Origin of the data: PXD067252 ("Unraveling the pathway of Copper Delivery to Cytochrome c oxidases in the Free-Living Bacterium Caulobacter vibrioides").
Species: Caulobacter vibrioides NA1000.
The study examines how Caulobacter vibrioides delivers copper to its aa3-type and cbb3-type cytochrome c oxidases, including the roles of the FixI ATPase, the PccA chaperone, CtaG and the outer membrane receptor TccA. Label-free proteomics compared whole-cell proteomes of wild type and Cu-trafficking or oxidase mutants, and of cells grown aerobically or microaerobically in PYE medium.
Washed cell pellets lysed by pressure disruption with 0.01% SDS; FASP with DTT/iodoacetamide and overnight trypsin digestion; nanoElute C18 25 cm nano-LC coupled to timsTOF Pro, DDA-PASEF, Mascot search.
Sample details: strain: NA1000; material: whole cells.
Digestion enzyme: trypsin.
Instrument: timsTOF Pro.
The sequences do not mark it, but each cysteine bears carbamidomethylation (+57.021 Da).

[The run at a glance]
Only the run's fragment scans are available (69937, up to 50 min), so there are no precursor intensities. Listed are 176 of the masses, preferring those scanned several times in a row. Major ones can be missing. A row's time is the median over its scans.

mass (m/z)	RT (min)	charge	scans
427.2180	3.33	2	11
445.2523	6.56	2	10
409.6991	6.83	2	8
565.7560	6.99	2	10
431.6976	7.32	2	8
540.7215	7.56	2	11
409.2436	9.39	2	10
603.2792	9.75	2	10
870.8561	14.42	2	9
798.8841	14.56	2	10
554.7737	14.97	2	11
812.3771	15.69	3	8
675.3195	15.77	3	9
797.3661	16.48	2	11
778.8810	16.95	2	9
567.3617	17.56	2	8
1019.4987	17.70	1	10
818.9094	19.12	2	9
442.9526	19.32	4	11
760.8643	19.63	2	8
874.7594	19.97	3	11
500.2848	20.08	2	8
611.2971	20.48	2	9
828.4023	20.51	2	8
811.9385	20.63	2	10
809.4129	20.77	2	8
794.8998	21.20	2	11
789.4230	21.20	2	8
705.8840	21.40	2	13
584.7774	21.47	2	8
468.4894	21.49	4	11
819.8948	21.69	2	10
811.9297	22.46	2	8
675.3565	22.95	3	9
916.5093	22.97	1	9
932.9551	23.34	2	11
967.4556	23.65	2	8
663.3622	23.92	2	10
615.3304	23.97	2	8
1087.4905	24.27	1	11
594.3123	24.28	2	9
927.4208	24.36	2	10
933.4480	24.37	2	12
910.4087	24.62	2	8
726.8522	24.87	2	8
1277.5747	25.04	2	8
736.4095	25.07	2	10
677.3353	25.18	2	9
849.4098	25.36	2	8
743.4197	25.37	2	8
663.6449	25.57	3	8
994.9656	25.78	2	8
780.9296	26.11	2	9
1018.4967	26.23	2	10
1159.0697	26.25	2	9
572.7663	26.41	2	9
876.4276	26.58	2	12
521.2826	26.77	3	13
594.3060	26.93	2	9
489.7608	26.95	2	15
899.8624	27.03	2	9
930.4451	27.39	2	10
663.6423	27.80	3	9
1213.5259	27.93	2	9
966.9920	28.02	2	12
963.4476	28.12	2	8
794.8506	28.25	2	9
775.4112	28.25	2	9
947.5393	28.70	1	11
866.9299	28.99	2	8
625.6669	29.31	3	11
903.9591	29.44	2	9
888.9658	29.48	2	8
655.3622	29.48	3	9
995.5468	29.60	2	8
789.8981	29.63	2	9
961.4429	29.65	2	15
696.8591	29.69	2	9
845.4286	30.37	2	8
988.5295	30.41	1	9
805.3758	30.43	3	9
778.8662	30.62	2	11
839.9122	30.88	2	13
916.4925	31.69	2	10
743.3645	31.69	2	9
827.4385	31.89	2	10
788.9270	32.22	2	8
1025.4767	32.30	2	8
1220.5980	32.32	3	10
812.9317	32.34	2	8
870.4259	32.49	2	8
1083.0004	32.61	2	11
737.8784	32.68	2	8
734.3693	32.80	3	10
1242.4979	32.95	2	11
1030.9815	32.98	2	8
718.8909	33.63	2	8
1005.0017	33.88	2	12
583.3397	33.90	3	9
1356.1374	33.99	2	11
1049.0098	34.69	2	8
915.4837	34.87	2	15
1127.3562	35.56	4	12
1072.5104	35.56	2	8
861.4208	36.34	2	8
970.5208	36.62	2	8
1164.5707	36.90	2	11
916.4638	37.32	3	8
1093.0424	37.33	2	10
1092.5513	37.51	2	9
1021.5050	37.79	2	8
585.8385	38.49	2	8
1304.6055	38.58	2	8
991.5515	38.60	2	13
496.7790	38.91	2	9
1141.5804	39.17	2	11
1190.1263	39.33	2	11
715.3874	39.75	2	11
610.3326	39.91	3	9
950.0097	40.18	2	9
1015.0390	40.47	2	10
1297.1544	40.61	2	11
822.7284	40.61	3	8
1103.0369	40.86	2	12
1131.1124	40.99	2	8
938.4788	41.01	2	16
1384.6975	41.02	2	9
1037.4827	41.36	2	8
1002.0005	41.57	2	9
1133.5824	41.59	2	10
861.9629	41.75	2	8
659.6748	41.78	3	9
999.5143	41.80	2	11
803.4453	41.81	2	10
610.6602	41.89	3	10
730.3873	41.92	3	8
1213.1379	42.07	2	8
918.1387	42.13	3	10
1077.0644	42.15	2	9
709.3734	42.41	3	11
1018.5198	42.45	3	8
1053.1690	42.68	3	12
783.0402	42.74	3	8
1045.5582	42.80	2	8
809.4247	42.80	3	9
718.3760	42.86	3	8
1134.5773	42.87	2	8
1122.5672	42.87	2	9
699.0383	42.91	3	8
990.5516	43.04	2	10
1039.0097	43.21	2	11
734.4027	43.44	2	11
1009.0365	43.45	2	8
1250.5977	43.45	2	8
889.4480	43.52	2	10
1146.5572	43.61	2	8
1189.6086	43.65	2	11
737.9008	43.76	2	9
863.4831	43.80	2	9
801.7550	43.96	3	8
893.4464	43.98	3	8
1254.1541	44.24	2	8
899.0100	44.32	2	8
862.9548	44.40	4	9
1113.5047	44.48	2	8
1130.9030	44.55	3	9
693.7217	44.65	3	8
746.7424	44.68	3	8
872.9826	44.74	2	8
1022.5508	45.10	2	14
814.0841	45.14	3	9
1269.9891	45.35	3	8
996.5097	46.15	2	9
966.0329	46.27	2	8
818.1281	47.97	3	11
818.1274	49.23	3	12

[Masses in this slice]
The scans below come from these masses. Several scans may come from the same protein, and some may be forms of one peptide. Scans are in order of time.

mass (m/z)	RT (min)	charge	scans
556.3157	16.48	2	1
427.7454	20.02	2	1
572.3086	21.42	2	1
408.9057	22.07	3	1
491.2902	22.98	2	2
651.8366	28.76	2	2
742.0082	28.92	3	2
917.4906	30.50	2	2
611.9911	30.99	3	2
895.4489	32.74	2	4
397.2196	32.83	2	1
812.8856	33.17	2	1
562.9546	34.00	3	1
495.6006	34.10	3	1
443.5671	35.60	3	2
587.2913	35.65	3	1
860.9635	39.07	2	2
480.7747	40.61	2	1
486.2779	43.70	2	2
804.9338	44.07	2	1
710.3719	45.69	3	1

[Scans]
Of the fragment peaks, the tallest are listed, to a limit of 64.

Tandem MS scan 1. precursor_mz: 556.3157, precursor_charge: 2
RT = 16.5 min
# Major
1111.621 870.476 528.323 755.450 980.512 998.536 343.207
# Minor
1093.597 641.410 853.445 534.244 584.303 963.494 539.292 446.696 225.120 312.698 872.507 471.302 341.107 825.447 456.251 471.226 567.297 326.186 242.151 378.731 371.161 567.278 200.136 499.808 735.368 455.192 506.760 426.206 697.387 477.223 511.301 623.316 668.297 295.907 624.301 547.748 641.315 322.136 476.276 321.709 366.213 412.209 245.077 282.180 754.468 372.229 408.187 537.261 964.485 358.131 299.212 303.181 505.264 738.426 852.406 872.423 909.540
Interpreted peaks:
mz,ion
343.207,y3
471.302,y4
528.323,y5
641.410,y6
755.450,y7
870.476,y8
998.536,y9
242.151,b2
471.226,b4
584.303,b5
641.315,b6
326.186,y3-NH3
511.301,y5-NH3
312.698,y6-NH3++
738.426,y7-NH3
853.445,y8-NH3
980.512,y9-H2O
225.120,b2-NH3
567.278,b5-NH3
623.316,b6-H2O
624.301,b6-NH3
1111.621,precursor
Call: LQDNLGKPAR (confident)
From: Lipoprotein (CCNA_02379, A0A0H3CBX8)

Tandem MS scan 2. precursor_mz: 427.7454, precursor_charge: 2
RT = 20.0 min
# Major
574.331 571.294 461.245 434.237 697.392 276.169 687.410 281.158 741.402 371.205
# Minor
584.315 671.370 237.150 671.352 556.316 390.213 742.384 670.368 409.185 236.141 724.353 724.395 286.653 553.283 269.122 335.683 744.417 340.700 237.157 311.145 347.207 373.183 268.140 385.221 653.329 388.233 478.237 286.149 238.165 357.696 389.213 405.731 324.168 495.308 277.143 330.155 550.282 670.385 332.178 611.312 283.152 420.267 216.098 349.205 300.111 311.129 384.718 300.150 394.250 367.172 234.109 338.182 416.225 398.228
Interpreted peaks:
mz,ion
276.169,y2
434.237,y4
741.402,y7
371.205,y7++
416.225,y4-H2O
281.158,b6-H2O++
Call: LIHGASTR (leaning) or LIGHASTR (doubtful)
The peaks leave doubt about the order of one residue pair.
From: Nitrogen assimilation regulatory protein ntrX (ntrX, A0A0H3C963), if the peptide is right

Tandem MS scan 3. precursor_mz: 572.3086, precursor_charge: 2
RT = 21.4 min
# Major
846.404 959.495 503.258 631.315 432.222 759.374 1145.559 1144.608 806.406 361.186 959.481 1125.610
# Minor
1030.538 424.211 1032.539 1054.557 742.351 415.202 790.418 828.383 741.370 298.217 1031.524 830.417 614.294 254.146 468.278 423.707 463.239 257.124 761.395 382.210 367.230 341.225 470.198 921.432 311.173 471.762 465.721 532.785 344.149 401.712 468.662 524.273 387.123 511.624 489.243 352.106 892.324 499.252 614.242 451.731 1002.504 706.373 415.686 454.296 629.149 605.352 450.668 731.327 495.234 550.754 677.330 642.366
Interpreted peaks:
mz,ion
361.186,y3
432.222,y4
503.258,y5
631.315,y6
759.374,y7
846.404,y8
423.707,y8++
959.495,y9
1030.538,y10
298.217,b3
614.294,y6-NH3
741.370,y7-H2O
742.351,y7-NH3
828.383,y8-H2O
367.230,b4-H2O
257.124,int. QQ
Call: IALSQQAAEGR (confident)
From: Metallophosphatase family protein (CCNA_00167, A0A0H3C3X6)

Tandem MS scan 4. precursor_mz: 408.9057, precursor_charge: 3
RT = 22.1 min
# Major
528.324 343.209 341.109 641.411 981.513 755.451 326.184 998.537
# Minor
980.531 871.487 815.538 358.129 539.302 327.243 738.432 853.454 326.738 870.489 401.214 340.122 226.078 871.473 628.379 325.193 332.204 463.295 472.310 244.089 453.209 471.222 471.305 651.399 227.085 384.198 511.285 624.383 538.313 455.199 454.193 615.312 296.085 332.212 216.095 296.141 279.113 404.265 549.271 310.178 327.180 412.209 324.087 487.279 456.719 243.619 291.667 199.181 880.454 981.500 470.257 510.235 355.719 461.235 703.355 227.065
Relative to scan 1, the neutral mass is about 113.08 Da heavier. Recurring here: that scan's y3, y4, y5, y6, y7, y8 and y9.
Interpreted peaks:
mz,ion
343.209,y3
471.305,y4
528.324,y5
641.411,y6
755.451,y7
870.489,y8
998.537,y9
470.257,b4
326.184,y3-NH3
624.383,y6-NH3
738.432,y7-NH3
853.454,y8-NH3
980.531,y9-H2O
981.513,y9-NH3
199.181,a2
327.243,a3
471.222,int. LQDN
Call: LLQDNLGKPAR (confident)
From: Lipoprotein (CCNA_02379, A0A0H3CBX8)

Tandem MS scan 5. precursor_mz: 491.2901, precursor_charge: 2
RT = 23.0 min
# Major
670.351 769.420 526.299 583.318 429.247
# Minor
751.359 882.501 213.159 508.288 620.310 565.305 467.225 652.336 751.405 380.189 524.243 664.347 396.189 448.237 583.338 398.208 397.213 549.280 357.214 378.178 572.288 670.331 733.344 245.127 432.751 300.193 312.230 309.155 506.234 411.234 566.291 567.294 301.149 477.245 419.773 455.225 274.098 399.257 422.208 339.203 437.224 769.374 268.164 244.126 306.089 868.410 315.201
Interpreted peaks:
mz,ion
429.247,y5
526.299,y6
583.318,y7
670.351,y8
769.420,y9
882.501,y10
213.159,b2
312.230,b3
399.257,b4
566.291,y7-NH3
652.336,y8-H2O
751.405,y9-H2O
432.751,y10-H2O++
300.193,int. LVS
309.155,int. GPPG
357.214,int. LVSG
Call: VLVSGPPGAGK (confident)
From: Nitrogen assimilation regulatory protein ntrX (ntrX, A0A0H3C963)

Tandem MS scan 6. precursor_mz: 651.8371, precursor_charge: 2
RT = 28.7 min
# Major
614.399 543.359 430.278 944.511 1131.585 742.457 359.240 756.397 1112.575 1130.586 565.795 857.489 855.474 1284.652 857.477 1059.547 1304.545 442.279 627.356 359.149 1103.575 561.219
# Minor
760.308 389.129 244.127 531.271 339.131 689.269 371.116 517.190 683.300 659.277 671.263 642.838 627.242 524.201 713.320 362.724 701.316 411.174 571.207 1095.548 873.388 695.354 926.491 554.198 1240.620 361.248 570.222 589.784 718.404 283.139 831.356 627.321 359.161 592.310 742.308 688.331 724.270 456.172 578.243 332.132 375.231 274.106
Interpreted peaks:
mz,ion
359.240,y3
430.278,y4
543.359,y5
614.399,y6
742.457,y7
857.489,y8
944.511,y9
1059.547,y10
1130.586,y11
565.795,y11++
244.127,b3
359.161,b4
561.219,b6
689.269,b7
760.308,b8
873.388,b9
926.491,y9-H2O
1112.575,y11-H2O
592.310,y12-H2O++
671.263,b7-H2O
742.308,b8-H2O
642.838,precursor-H2O++
389.129,int. ADSD
Call: TAADSDQALAAIR (confident)
From: Nitrogen assimilation regulatory protein ntrX (ntrX, A0A0H3C963)

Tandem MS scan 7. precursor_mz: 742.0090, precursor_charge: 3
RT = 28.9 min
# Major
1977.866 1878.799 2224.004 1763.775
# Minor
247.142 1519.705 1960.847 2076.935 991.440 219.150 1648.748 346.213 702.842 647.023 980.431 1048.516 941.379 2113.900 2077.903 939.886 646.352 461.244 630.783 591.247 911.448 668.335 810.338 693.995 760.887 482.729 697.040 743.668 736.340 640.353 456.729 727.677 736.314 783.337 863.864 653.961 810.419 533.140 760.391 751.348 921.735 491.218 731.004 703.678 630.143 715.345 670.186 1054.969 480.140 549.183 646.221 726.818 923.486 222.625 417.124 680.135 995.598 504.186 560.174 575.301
Interpreted peaks: no assignments
Call: no reliable match

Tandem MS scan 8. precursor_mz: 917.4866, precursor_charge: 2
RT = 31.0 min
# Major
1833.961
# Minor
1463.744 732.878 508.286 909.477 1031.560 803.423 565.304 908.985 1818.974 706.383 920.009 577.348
Interpreted peaks:
mz,ion
577.348,y5
706.383,y6
1031.560,y9
1463.744,y13
508.286,b5
565.304,b6
803.423,b8
908.985,precursor-NH3++
1833.961,precursor
Call: ATVVHGHTPVEEVFVGR (fairly confident)
From: Metallophosphatase family protein (CCNA_00167, A0A0H3C3X6)

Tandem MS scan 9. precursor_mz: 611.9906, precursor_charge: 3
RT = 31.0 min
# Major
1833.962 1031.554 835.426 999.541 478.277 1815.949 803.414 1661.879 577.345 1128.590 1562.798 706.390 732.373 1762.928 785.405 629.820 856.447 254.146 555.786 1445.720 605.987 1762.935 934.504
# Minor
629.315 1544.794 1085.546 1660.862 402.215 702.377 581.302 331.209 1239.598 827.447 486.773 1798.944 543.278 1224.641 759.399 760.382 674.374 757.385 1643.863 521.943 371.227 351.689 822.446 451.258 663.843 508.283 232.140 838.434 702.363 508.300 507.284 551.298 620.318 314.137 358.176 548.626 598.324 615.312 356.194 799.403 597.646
The same neutral mass as scan 8, in a different charge state and at about the same time. Recurring here: scan 8's b5, b8, y5, y6 and y9.
Interpreted peaks:
mz,ion
232.140,y2
331.209,y3
478.277,y4
577.345,y5
706.390,y6
835.426,y7
934.504,y8
1031.554,y9
663.843,y12++
732.373,y13++
1562.798,y14
1661.879,y15
1762.928,y16
371.227,b4
508.283,b5
702.363,b7
351.689,b7++
803.414,b8
402.215,b8++
999.541,b10
1128.590,b11
629.315,b12++
1445.720,y13-H2O
1544.794,y14-H2O
1643.863,y15-H2O
822.446,y15-H2O++
254.146,b3-H2O
785.405,b8-H2O
555.786,b11-H2O++
1239.598,b12-H2O
620.318,b12-H2O++
674.374,a7
605.987,precursor-H2O+++
1833.962,precursor
629.820,b12++ isotope
Call: ATVVHGHTPVEEVFVGR (confident)
From: Metallophosphatase family protein (CCNA_00167, A0A0H3C3X6)

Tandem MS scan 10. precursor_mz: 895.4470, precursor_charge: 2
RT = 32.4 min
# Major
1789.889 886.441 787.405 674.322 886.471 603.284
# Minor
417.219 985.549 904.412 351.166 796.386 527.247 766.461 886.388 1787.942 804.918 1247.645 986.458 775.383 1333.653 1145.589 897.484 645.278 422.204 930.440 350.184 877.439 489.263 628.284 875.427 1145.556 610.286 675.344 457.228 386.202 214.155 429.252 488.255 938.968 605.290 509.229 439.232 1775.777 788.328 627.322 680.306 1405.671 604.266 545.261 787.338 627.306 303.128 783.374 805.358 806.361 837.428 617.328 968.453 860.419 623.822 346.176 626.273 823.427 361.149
Interpreted peaks:
mz,ion
417.219,y4
488.255,y5
603.284,y6
674.322,y7
787.405,y8
886.471,y9
985.549,y10
1145.589,y11
623.822,y12++
1333.653,y13
386.202,b4
805.358,b8
904.412,b9
439.232,b5-H2O
527.247,b6-NH3
627.306,b7-H2O
628.284,b7-NH3
787.338,b8-H2O
788.328,b8-NH3
986.458,b10-NH3
214.155,a2
886.441,precursor-H2O++
1789.889,precursor
303.128,int. GSAS
806.361,b8 isotope
Call: QIGSASTCVVIADAANGR (confident)
From: Lipoprotein (CCNA_02379, A0A0H3CBX8)

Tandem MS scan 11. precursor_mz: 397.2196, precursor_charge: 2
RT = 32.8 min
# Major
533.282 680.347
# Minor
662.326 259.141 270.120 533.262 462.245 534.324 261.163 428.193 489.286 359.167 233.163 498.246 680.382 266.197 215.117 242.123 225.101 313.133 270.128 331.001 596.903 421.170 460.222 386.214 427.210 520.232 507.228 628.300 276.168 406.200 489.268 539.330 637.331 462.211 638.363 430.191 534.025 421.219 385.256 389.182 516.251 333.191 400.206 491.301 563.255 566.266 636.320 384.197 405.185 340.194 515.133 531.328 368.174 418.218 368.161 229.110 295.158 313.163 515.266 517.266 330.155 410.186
Interpreted peaks:
mz,ion
462.245,y4
533.282,y5
680.347,y6
261.163,b2
662.326,b6
233.163,a2
Call: LFAVCAL (leaning)
From: Pilus assembly prepilin peptidase CpaA (cpaA, A0A0H3CDS6), if the peptide is right

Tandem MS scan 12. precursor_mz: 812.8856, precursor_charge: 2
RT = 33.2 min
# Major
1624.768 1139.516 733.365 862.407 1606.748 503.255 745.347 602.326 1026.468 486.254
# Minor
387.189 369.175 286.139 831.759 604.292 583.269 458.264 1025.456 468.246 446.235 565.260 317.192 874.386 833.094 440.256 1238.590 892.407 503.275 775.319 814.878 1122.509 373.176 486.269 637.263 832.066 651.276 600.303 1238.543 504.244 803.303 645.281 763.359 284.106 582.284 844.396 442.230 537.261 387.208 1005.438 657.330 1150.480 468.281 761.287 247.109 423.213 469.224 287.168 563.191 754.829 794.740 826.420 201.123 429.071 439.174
Interpreted peaks:
mz,ion
317.192,y3
446.235,y4
503.255,y5
602.326,y6
733.365,y7
862.407,y8
1025.456,y9
1139.516,y10
1238.590,y11
286.139,b3
387.189,b4
486.254,b5
600.303,b6
763.359,b7
892.407,b8
1122.509,b10
844.396,y8-H2O
369.175,b4-H2O
468.246,b5-H2O
582.284,b6-H2O
583.269,b6-NH3
745.347,b7-H2O
874.386,b8-H2O
1005.438,b9-H2O
458.264,a5
1624.768,precursor
201.123,int. TV
Call: LGDTVNYEMVGEAAR (confident)
From: 7,8-dihydroneopterin aldolase (CCNA_00421, A0A0H3C4M3)

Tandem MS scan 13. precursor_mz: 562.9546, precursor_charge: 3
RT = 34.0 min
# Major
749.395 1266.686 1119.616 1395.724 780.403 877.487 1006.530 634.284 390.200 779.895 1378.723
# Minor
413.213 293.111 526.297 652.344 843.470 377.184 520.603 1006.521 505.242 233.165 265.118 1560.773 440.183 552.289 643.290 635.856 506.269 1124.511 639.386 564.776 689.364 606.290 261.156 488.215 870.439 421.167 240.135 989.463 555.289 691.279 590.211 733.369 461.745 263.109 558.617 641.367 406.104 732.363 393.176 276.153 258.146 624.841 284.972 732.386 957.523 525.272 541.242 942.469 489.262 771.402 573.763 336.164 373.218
Interpreted peaks:
mz,ion
377.184,y3
652.344,y5
749.395,y6
877.487,y7
1006.530,y8
1119.616,y9
1266.686,y10
1395.724,y11
779.895,y12++
421.167,b4
732.363,y6-NH3
624.841,y10-H2O++
689.364,y11-H2O++
393.176,a4
240.135,int. EK-H2O
258.146,int. EK
265.118,int. YE-CO
293.111,int. YE
390.200,int. EFL
440.183,int. YEF
780.403,y12++ isotope
Call: GAYEFLEKPFKSDR (confident)
From: Nitrogen assimilation regulatory protein ntrX (ntrX, A0A0H3C963)

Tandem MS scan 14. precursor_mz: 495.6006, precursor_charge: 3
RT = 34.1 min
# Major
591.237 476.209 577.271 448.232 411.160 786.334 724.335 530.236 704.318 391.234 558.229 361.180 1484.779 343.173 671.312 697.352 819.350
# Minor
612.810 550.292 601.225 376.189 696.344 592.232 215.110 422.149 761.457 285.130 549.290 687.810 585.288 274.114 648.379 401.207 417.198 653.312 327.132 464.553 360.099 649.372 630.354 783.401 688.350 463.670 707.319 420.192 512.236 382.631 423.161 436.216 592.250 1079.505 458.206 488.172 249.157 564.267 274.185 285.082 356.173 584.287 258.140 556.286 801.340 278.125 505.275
Interpreted peaks:
mz,ion
391.234,y3
648.379,y5
761.457,y6
448.232,b4
577.271,b5
724.335,b6
630.354,y5-H2O
707.319,b6-NH3
696.344,a6
Call: RGAYEFLEKPFK (fairly confident)
From: Nitrogen assimilation regulatory protein ntrX (ntrX, A0A0H3C963)

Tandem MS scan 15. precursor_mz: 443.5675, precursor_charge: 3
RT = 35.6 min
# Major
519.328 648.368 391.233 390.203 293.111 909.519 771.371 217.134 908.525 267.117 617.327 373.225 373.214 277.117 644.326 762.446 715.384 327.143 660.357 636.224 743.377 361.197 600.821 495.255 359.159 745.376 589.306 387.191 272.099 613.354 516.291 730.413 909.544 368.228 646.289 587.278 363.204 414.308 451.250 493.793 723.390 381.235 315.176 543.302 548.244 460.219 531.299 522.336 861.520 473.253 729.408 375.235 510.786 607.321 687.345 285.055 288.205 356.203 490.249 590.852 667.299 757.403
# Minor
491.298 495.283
Compared with scan 13, the neutral mass is about 358.16 Da lighter. Shifted by that mass, divided by the ion's charge: scan 13's y6 to 391.233 (y3 here), y7 to 519.328 (y4 here), y8 to 648.368 (y5 here), y10 to 908.525 (y7 here), y12++ to 600.821 (y9++ here).
Interpreted peaks:
mz,ion
391.233,y3
519.328,y4
648.368,y5
381.235,y6++
908.525,y7
600.821,y9++
373.225,y3-H2O
390.203,int. EFL
Call: GAYEFLEKPFK (confident)
From: Nitrogen assimilation regulatory protein ntrX (ntrX, A0A0H3C963)

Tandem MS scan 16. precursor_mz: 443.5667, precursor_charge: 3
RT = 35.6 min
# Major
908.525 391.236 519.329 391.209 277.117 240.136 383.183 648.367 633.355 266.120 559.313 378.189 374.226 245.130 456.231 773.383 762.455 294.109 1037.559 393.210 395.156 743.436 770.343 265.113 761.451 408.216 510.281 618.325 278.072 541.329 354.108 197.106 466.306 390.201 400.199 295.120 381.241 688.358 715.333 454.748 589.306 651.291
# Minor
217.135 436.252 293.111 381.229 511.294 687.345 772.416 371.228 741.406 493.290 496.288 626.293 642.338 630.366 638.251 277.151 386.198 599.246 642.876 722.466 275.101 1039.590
Same precursor as scan 15 and at about the same time. Recurring here: that scan's y3, y4, y5, y6++ and y7.
Interpreted peaks:
mz,ion
391.236,y3
519.329,y4
648.367,y5
761.451,y6
381.229,y6++
908.525,y7
1037.559,y8
277.151,y2-NH3
630.366,y5-H2O
743.436,y6-H2O
510.281,y8-H2O++
371.228,int. LEK
390.201,int. EFL
Call: GAYEFLEKPFK (confident)
From: Nitrogen assimilation regulatory protein ntrX (ntrX, A0A0H3C963)

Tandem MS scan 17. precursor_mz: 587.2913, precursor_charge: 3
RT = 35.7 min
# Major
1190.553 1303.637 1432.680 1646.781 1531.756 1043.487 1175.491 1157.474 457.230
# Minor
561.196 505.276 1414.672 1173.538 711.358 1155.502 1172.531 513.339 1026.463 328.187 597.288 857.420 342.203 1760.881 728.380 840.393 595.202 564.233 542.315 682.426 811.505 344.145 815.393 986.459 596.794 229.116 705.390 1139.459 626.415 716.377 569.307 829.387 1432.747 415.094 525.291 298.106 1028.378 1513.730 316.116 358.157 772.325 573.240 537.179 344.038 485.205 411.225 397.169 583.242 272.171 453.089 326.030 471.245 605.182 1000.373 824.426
Interpreted peaks:
mz,ion
272.171,y2
542.315,y5
728.380,y7
857.420,y8
986.459,y9
1043.487,y10
1190.553,y11
1303.637,y12
1432.680,y13
1531.756,y14
1646.781,y15
229.116,b2
328.187,b3
457.230,b4
525.291,y5-NH3
711.358,y7-NH3
840.393,y8-NH3
1026.463,y10-NH3
1172.531,y11-H2O
1173.538,y11-NH3
1414.672,y13-H2O
1513.730,y14-H2O
298.106,int. GEE-H2O
316.116,int. GEE
342.203,int. VEL
344.145,int. DVE
Call: LDVELFGEEGEGGRPR (confident)
From: Nitrogen assimilation regulatory protein ntrX (ntrX, A0A0H3C963)

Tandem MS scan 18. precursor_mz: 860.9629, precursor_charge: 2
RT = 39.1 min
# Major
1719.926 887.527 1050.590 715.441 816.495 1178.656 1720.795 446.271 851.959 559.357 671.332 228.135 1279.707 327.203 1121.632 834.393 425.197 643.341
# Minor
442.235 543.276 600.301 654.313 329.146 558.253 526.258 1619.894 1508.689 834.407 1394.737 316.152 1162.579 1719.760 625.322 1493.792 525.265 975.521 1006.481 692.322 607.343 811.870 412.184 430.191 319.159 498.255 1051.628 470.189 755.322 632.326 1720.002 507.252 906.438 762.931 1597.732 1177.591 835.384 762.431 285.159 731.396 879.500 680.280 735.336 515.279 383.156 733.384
Interpreted peaks:
mz,ion
446.271,y4
559.357,y5
715.441,y7
816.495,y8
887.527,y9
1050.590,y10
1121.632,y11
1178.656,y12
1279.707,y13
1394.737,y14
1493.792,y15
228.135,b2
327.203,b3
442.235,b4
543.276,b5
600.301,b6
671.332,b7
834.393,b8
1006.481,b10
1162.579,b12
425.197,b4-NH3
525.265,b5-H2O
526.258,b5-NH3
654.313,b7-NH3
515.279,a5
643.341,a7
851.959,precursor-H2O++
316.152,int. VDT
329.146,int. NVD
430.191,int. NVDT
Call: INVDTGAYATGVLTAVR (confident)
From: Metallophosphatase family protein (CCNA_00167, A0A0H3C3X6)

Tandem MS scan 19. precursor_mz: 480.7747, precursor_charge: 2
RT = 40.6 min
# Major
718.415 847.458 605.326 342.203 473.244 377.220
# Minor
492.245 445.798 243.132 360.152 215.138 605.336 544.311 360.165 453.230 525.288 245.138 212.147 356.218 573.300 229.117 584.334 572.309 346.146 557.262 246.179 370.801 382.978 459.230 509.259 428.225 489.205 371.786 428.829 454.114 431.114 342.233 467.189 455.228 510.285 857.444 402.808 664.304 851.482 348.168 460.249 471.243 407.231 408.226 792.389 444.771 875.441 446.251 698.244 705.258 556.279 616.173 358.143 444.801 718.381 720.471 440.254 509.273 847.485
Interpreted peaks:
mz,ion
246.179,y2
377.220,y3
492.245,y4
605.336,y5
718.415,y6
847.458,y7
243.132,b2
356.218,b3
584.334,b5
215.138,a2
229.117,int. LD
342.203,int. LLD
471.243,int. ELLD
473.244,int. LLDM
Call: LELLDMVK (confident)
From: Nitrogen assimilation regulatory protein ntrX (ntrX, A0A0H3C963)

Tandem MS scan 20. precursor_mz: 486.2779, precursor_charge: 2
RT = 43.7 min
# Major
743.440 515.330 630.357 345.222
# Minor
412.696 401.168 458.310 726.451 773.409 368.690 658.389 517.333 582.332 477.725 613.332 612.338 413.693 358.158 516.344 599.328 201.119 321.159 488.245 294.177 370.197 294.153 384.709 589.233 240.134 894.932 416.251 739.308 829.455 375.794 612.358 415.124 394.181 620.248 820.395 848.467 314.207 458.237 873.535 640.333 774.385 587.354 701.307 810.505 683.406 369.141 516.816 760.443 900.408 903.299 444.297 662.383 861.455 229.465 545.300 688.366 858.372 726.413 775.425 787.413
Interpreted peaks:
mz,ion
345.222,y3
458.310,y4
515.330,y5
630.357,y6
743.440,y7
612.338,y6-H2O
613.332,y6-NH3
726.413,y7-NH3
314.207,a3
Call: DLLDGLIGR (confident)
From: Metallophosphatase family protein (CCNA_00167, A0A0H3C3X6)

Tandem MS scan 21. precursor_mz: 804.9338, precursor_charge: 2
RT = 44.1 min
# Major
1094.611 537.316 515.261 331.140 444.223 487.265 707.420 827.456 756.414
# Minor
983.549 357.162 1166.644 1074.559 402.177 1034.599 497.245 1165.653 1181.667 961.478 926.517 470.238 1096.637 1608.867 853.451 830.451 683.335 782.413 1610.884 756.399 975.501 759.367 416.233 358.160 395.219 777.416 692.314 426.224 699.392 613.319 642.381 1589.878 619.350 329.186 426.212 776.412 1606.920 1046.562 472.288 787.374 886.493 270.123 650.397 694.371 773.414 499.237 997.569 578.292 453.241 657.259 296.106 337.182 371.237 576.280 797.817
Interpreted peaks:
mz,ion
642.381,y5
699.392,y6
756.414,y7
827.456,y8
926.517,y9
997.569,y10
1094.611,y11
1165.653,y12
331.140,b3
444.223,b4
515.261,b5
782.413,b8
853.451,b9
426.212,b4-H2O
497.245,b5-H2O
487.265,a5
1608.867,precursor
453.241,int. PAVAGG
Call: SGWLAPAVAGGPAWLR (tentative) or SGWIAPAVAGGPAWLR (tentative)
Mass alone cannot separate the I and L versions.
From: Pilus assembly prepilin peptidase CpaA (cpaA, A0A0H3CDS6)

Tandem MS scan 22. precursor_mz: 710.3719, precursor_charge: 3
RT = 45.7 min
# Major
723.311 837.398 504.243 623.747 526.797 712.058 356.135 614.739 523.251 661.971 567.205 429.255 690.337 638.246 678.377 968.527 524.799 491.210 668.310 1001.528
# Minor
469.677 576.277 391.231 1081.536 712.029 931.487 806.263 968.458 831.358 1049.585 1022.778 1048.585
Interpreted peaks:
mz,ion
837.398,y7
968.458,y8
1081.536,y9
1048.585,b10
524.799,b10++
Call: ALGREDPPVLIMLGDYVDR (tentative)
From: Metallophosphatase family protein (CCNA_00167, A0A0H3C3X6), if the peptide is right

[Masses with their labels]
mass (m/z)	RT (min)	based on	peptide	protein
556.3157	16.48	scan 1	LQDNLGKPAR	Lipoprotein (A0A0H3CBX8)
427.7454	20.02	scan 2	LIHGASTR (uncertain)	ntrX, if the peptide is right
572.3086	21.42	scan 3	IALSQQAAEGR	Metallophosphatase family protein (A0A0H3C3X6)
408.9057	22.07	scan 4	LLQDNLGKPAR	Lipoprotein (A0A0H3CBX8)
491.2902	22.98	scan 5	VLVSGPPGAGK	ntrX
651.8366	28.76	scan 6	TAADSDQALAAIR	ntrX
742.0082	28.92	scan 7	unknown	-
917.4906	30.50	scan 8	ATVVHGHTPVEEVFVGR	Metallophosphatase family protein (A0A0H3C3X6)
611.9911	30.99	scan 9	ATVVHGHTPVEEVFVGR	Metallophosphatase family protein (A0A0H3C3X6)
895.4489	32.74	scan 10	QIGSASTCVVIADAANGR	Lipoprotein (A0A0H3CBX8)
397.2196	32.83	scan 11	LFAVCAL (uncertain)	cpaA, if the peptide is right
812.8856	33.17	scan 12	LGDTVNYEMVGEAAR	7,8-dihydroneopterin aldolase (A0A0H3C4M3)
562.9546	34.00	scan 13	GAYEFLEKPFKSDR	ntrX
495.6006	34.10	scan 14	RGAYEFLEKPFK	ntrX
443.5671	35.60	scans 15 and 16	GAYEFLEKPFK	ntrX
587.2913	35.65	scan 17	LDVELFGEEGEGGRPR	ntrX
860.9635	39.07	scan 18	INVDTGAYATGVLTAVR	Metallophosphatase family protein (A0A0H3C3X6)
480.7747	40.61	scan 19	LELLDMVK	ntrX
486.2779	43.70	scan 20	DLLDGLIGR	Metallophosphatase family protein (A0A0H3C3X6)
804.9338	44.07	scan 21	SGWLAPAVAGGPAWLR (I or L uncertain)	cpaA
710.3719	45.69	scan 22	ALGREDPPVLIMLGDYVDR (uncertain)	Metallophosphatase family protein (A0A0H3C3X6), if the peptide is right

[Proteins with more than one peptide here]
- Scans 1, 4 and 10: 3 peptides of Lipoprotein (CCNA_02379, A0A0H3CBX8). These scans cover residues 42-59 and 87-97 of its 159 residues.
- Scans 3, 8, 9, 18 and 20: 4 peptides of Metallophosphatase family protein (CCNA_00167, A0A0H3C3X6). These scans cover residues 41-49, 86-96, 217-233 and 236-252 of its 269 residues. Scan 22 may belong here too.
- Scans 5, 6, 13, 14, 15, 16, 17 and 19: 7 peptides of Nitrogen assimilation regulatory protein ntrX (ntrX, A0A0H3C963). These scans cover residues 31-43, 64-71, 97-111, 166-176 and 207-222 of its 462 residues. Scan 2 may belong here too.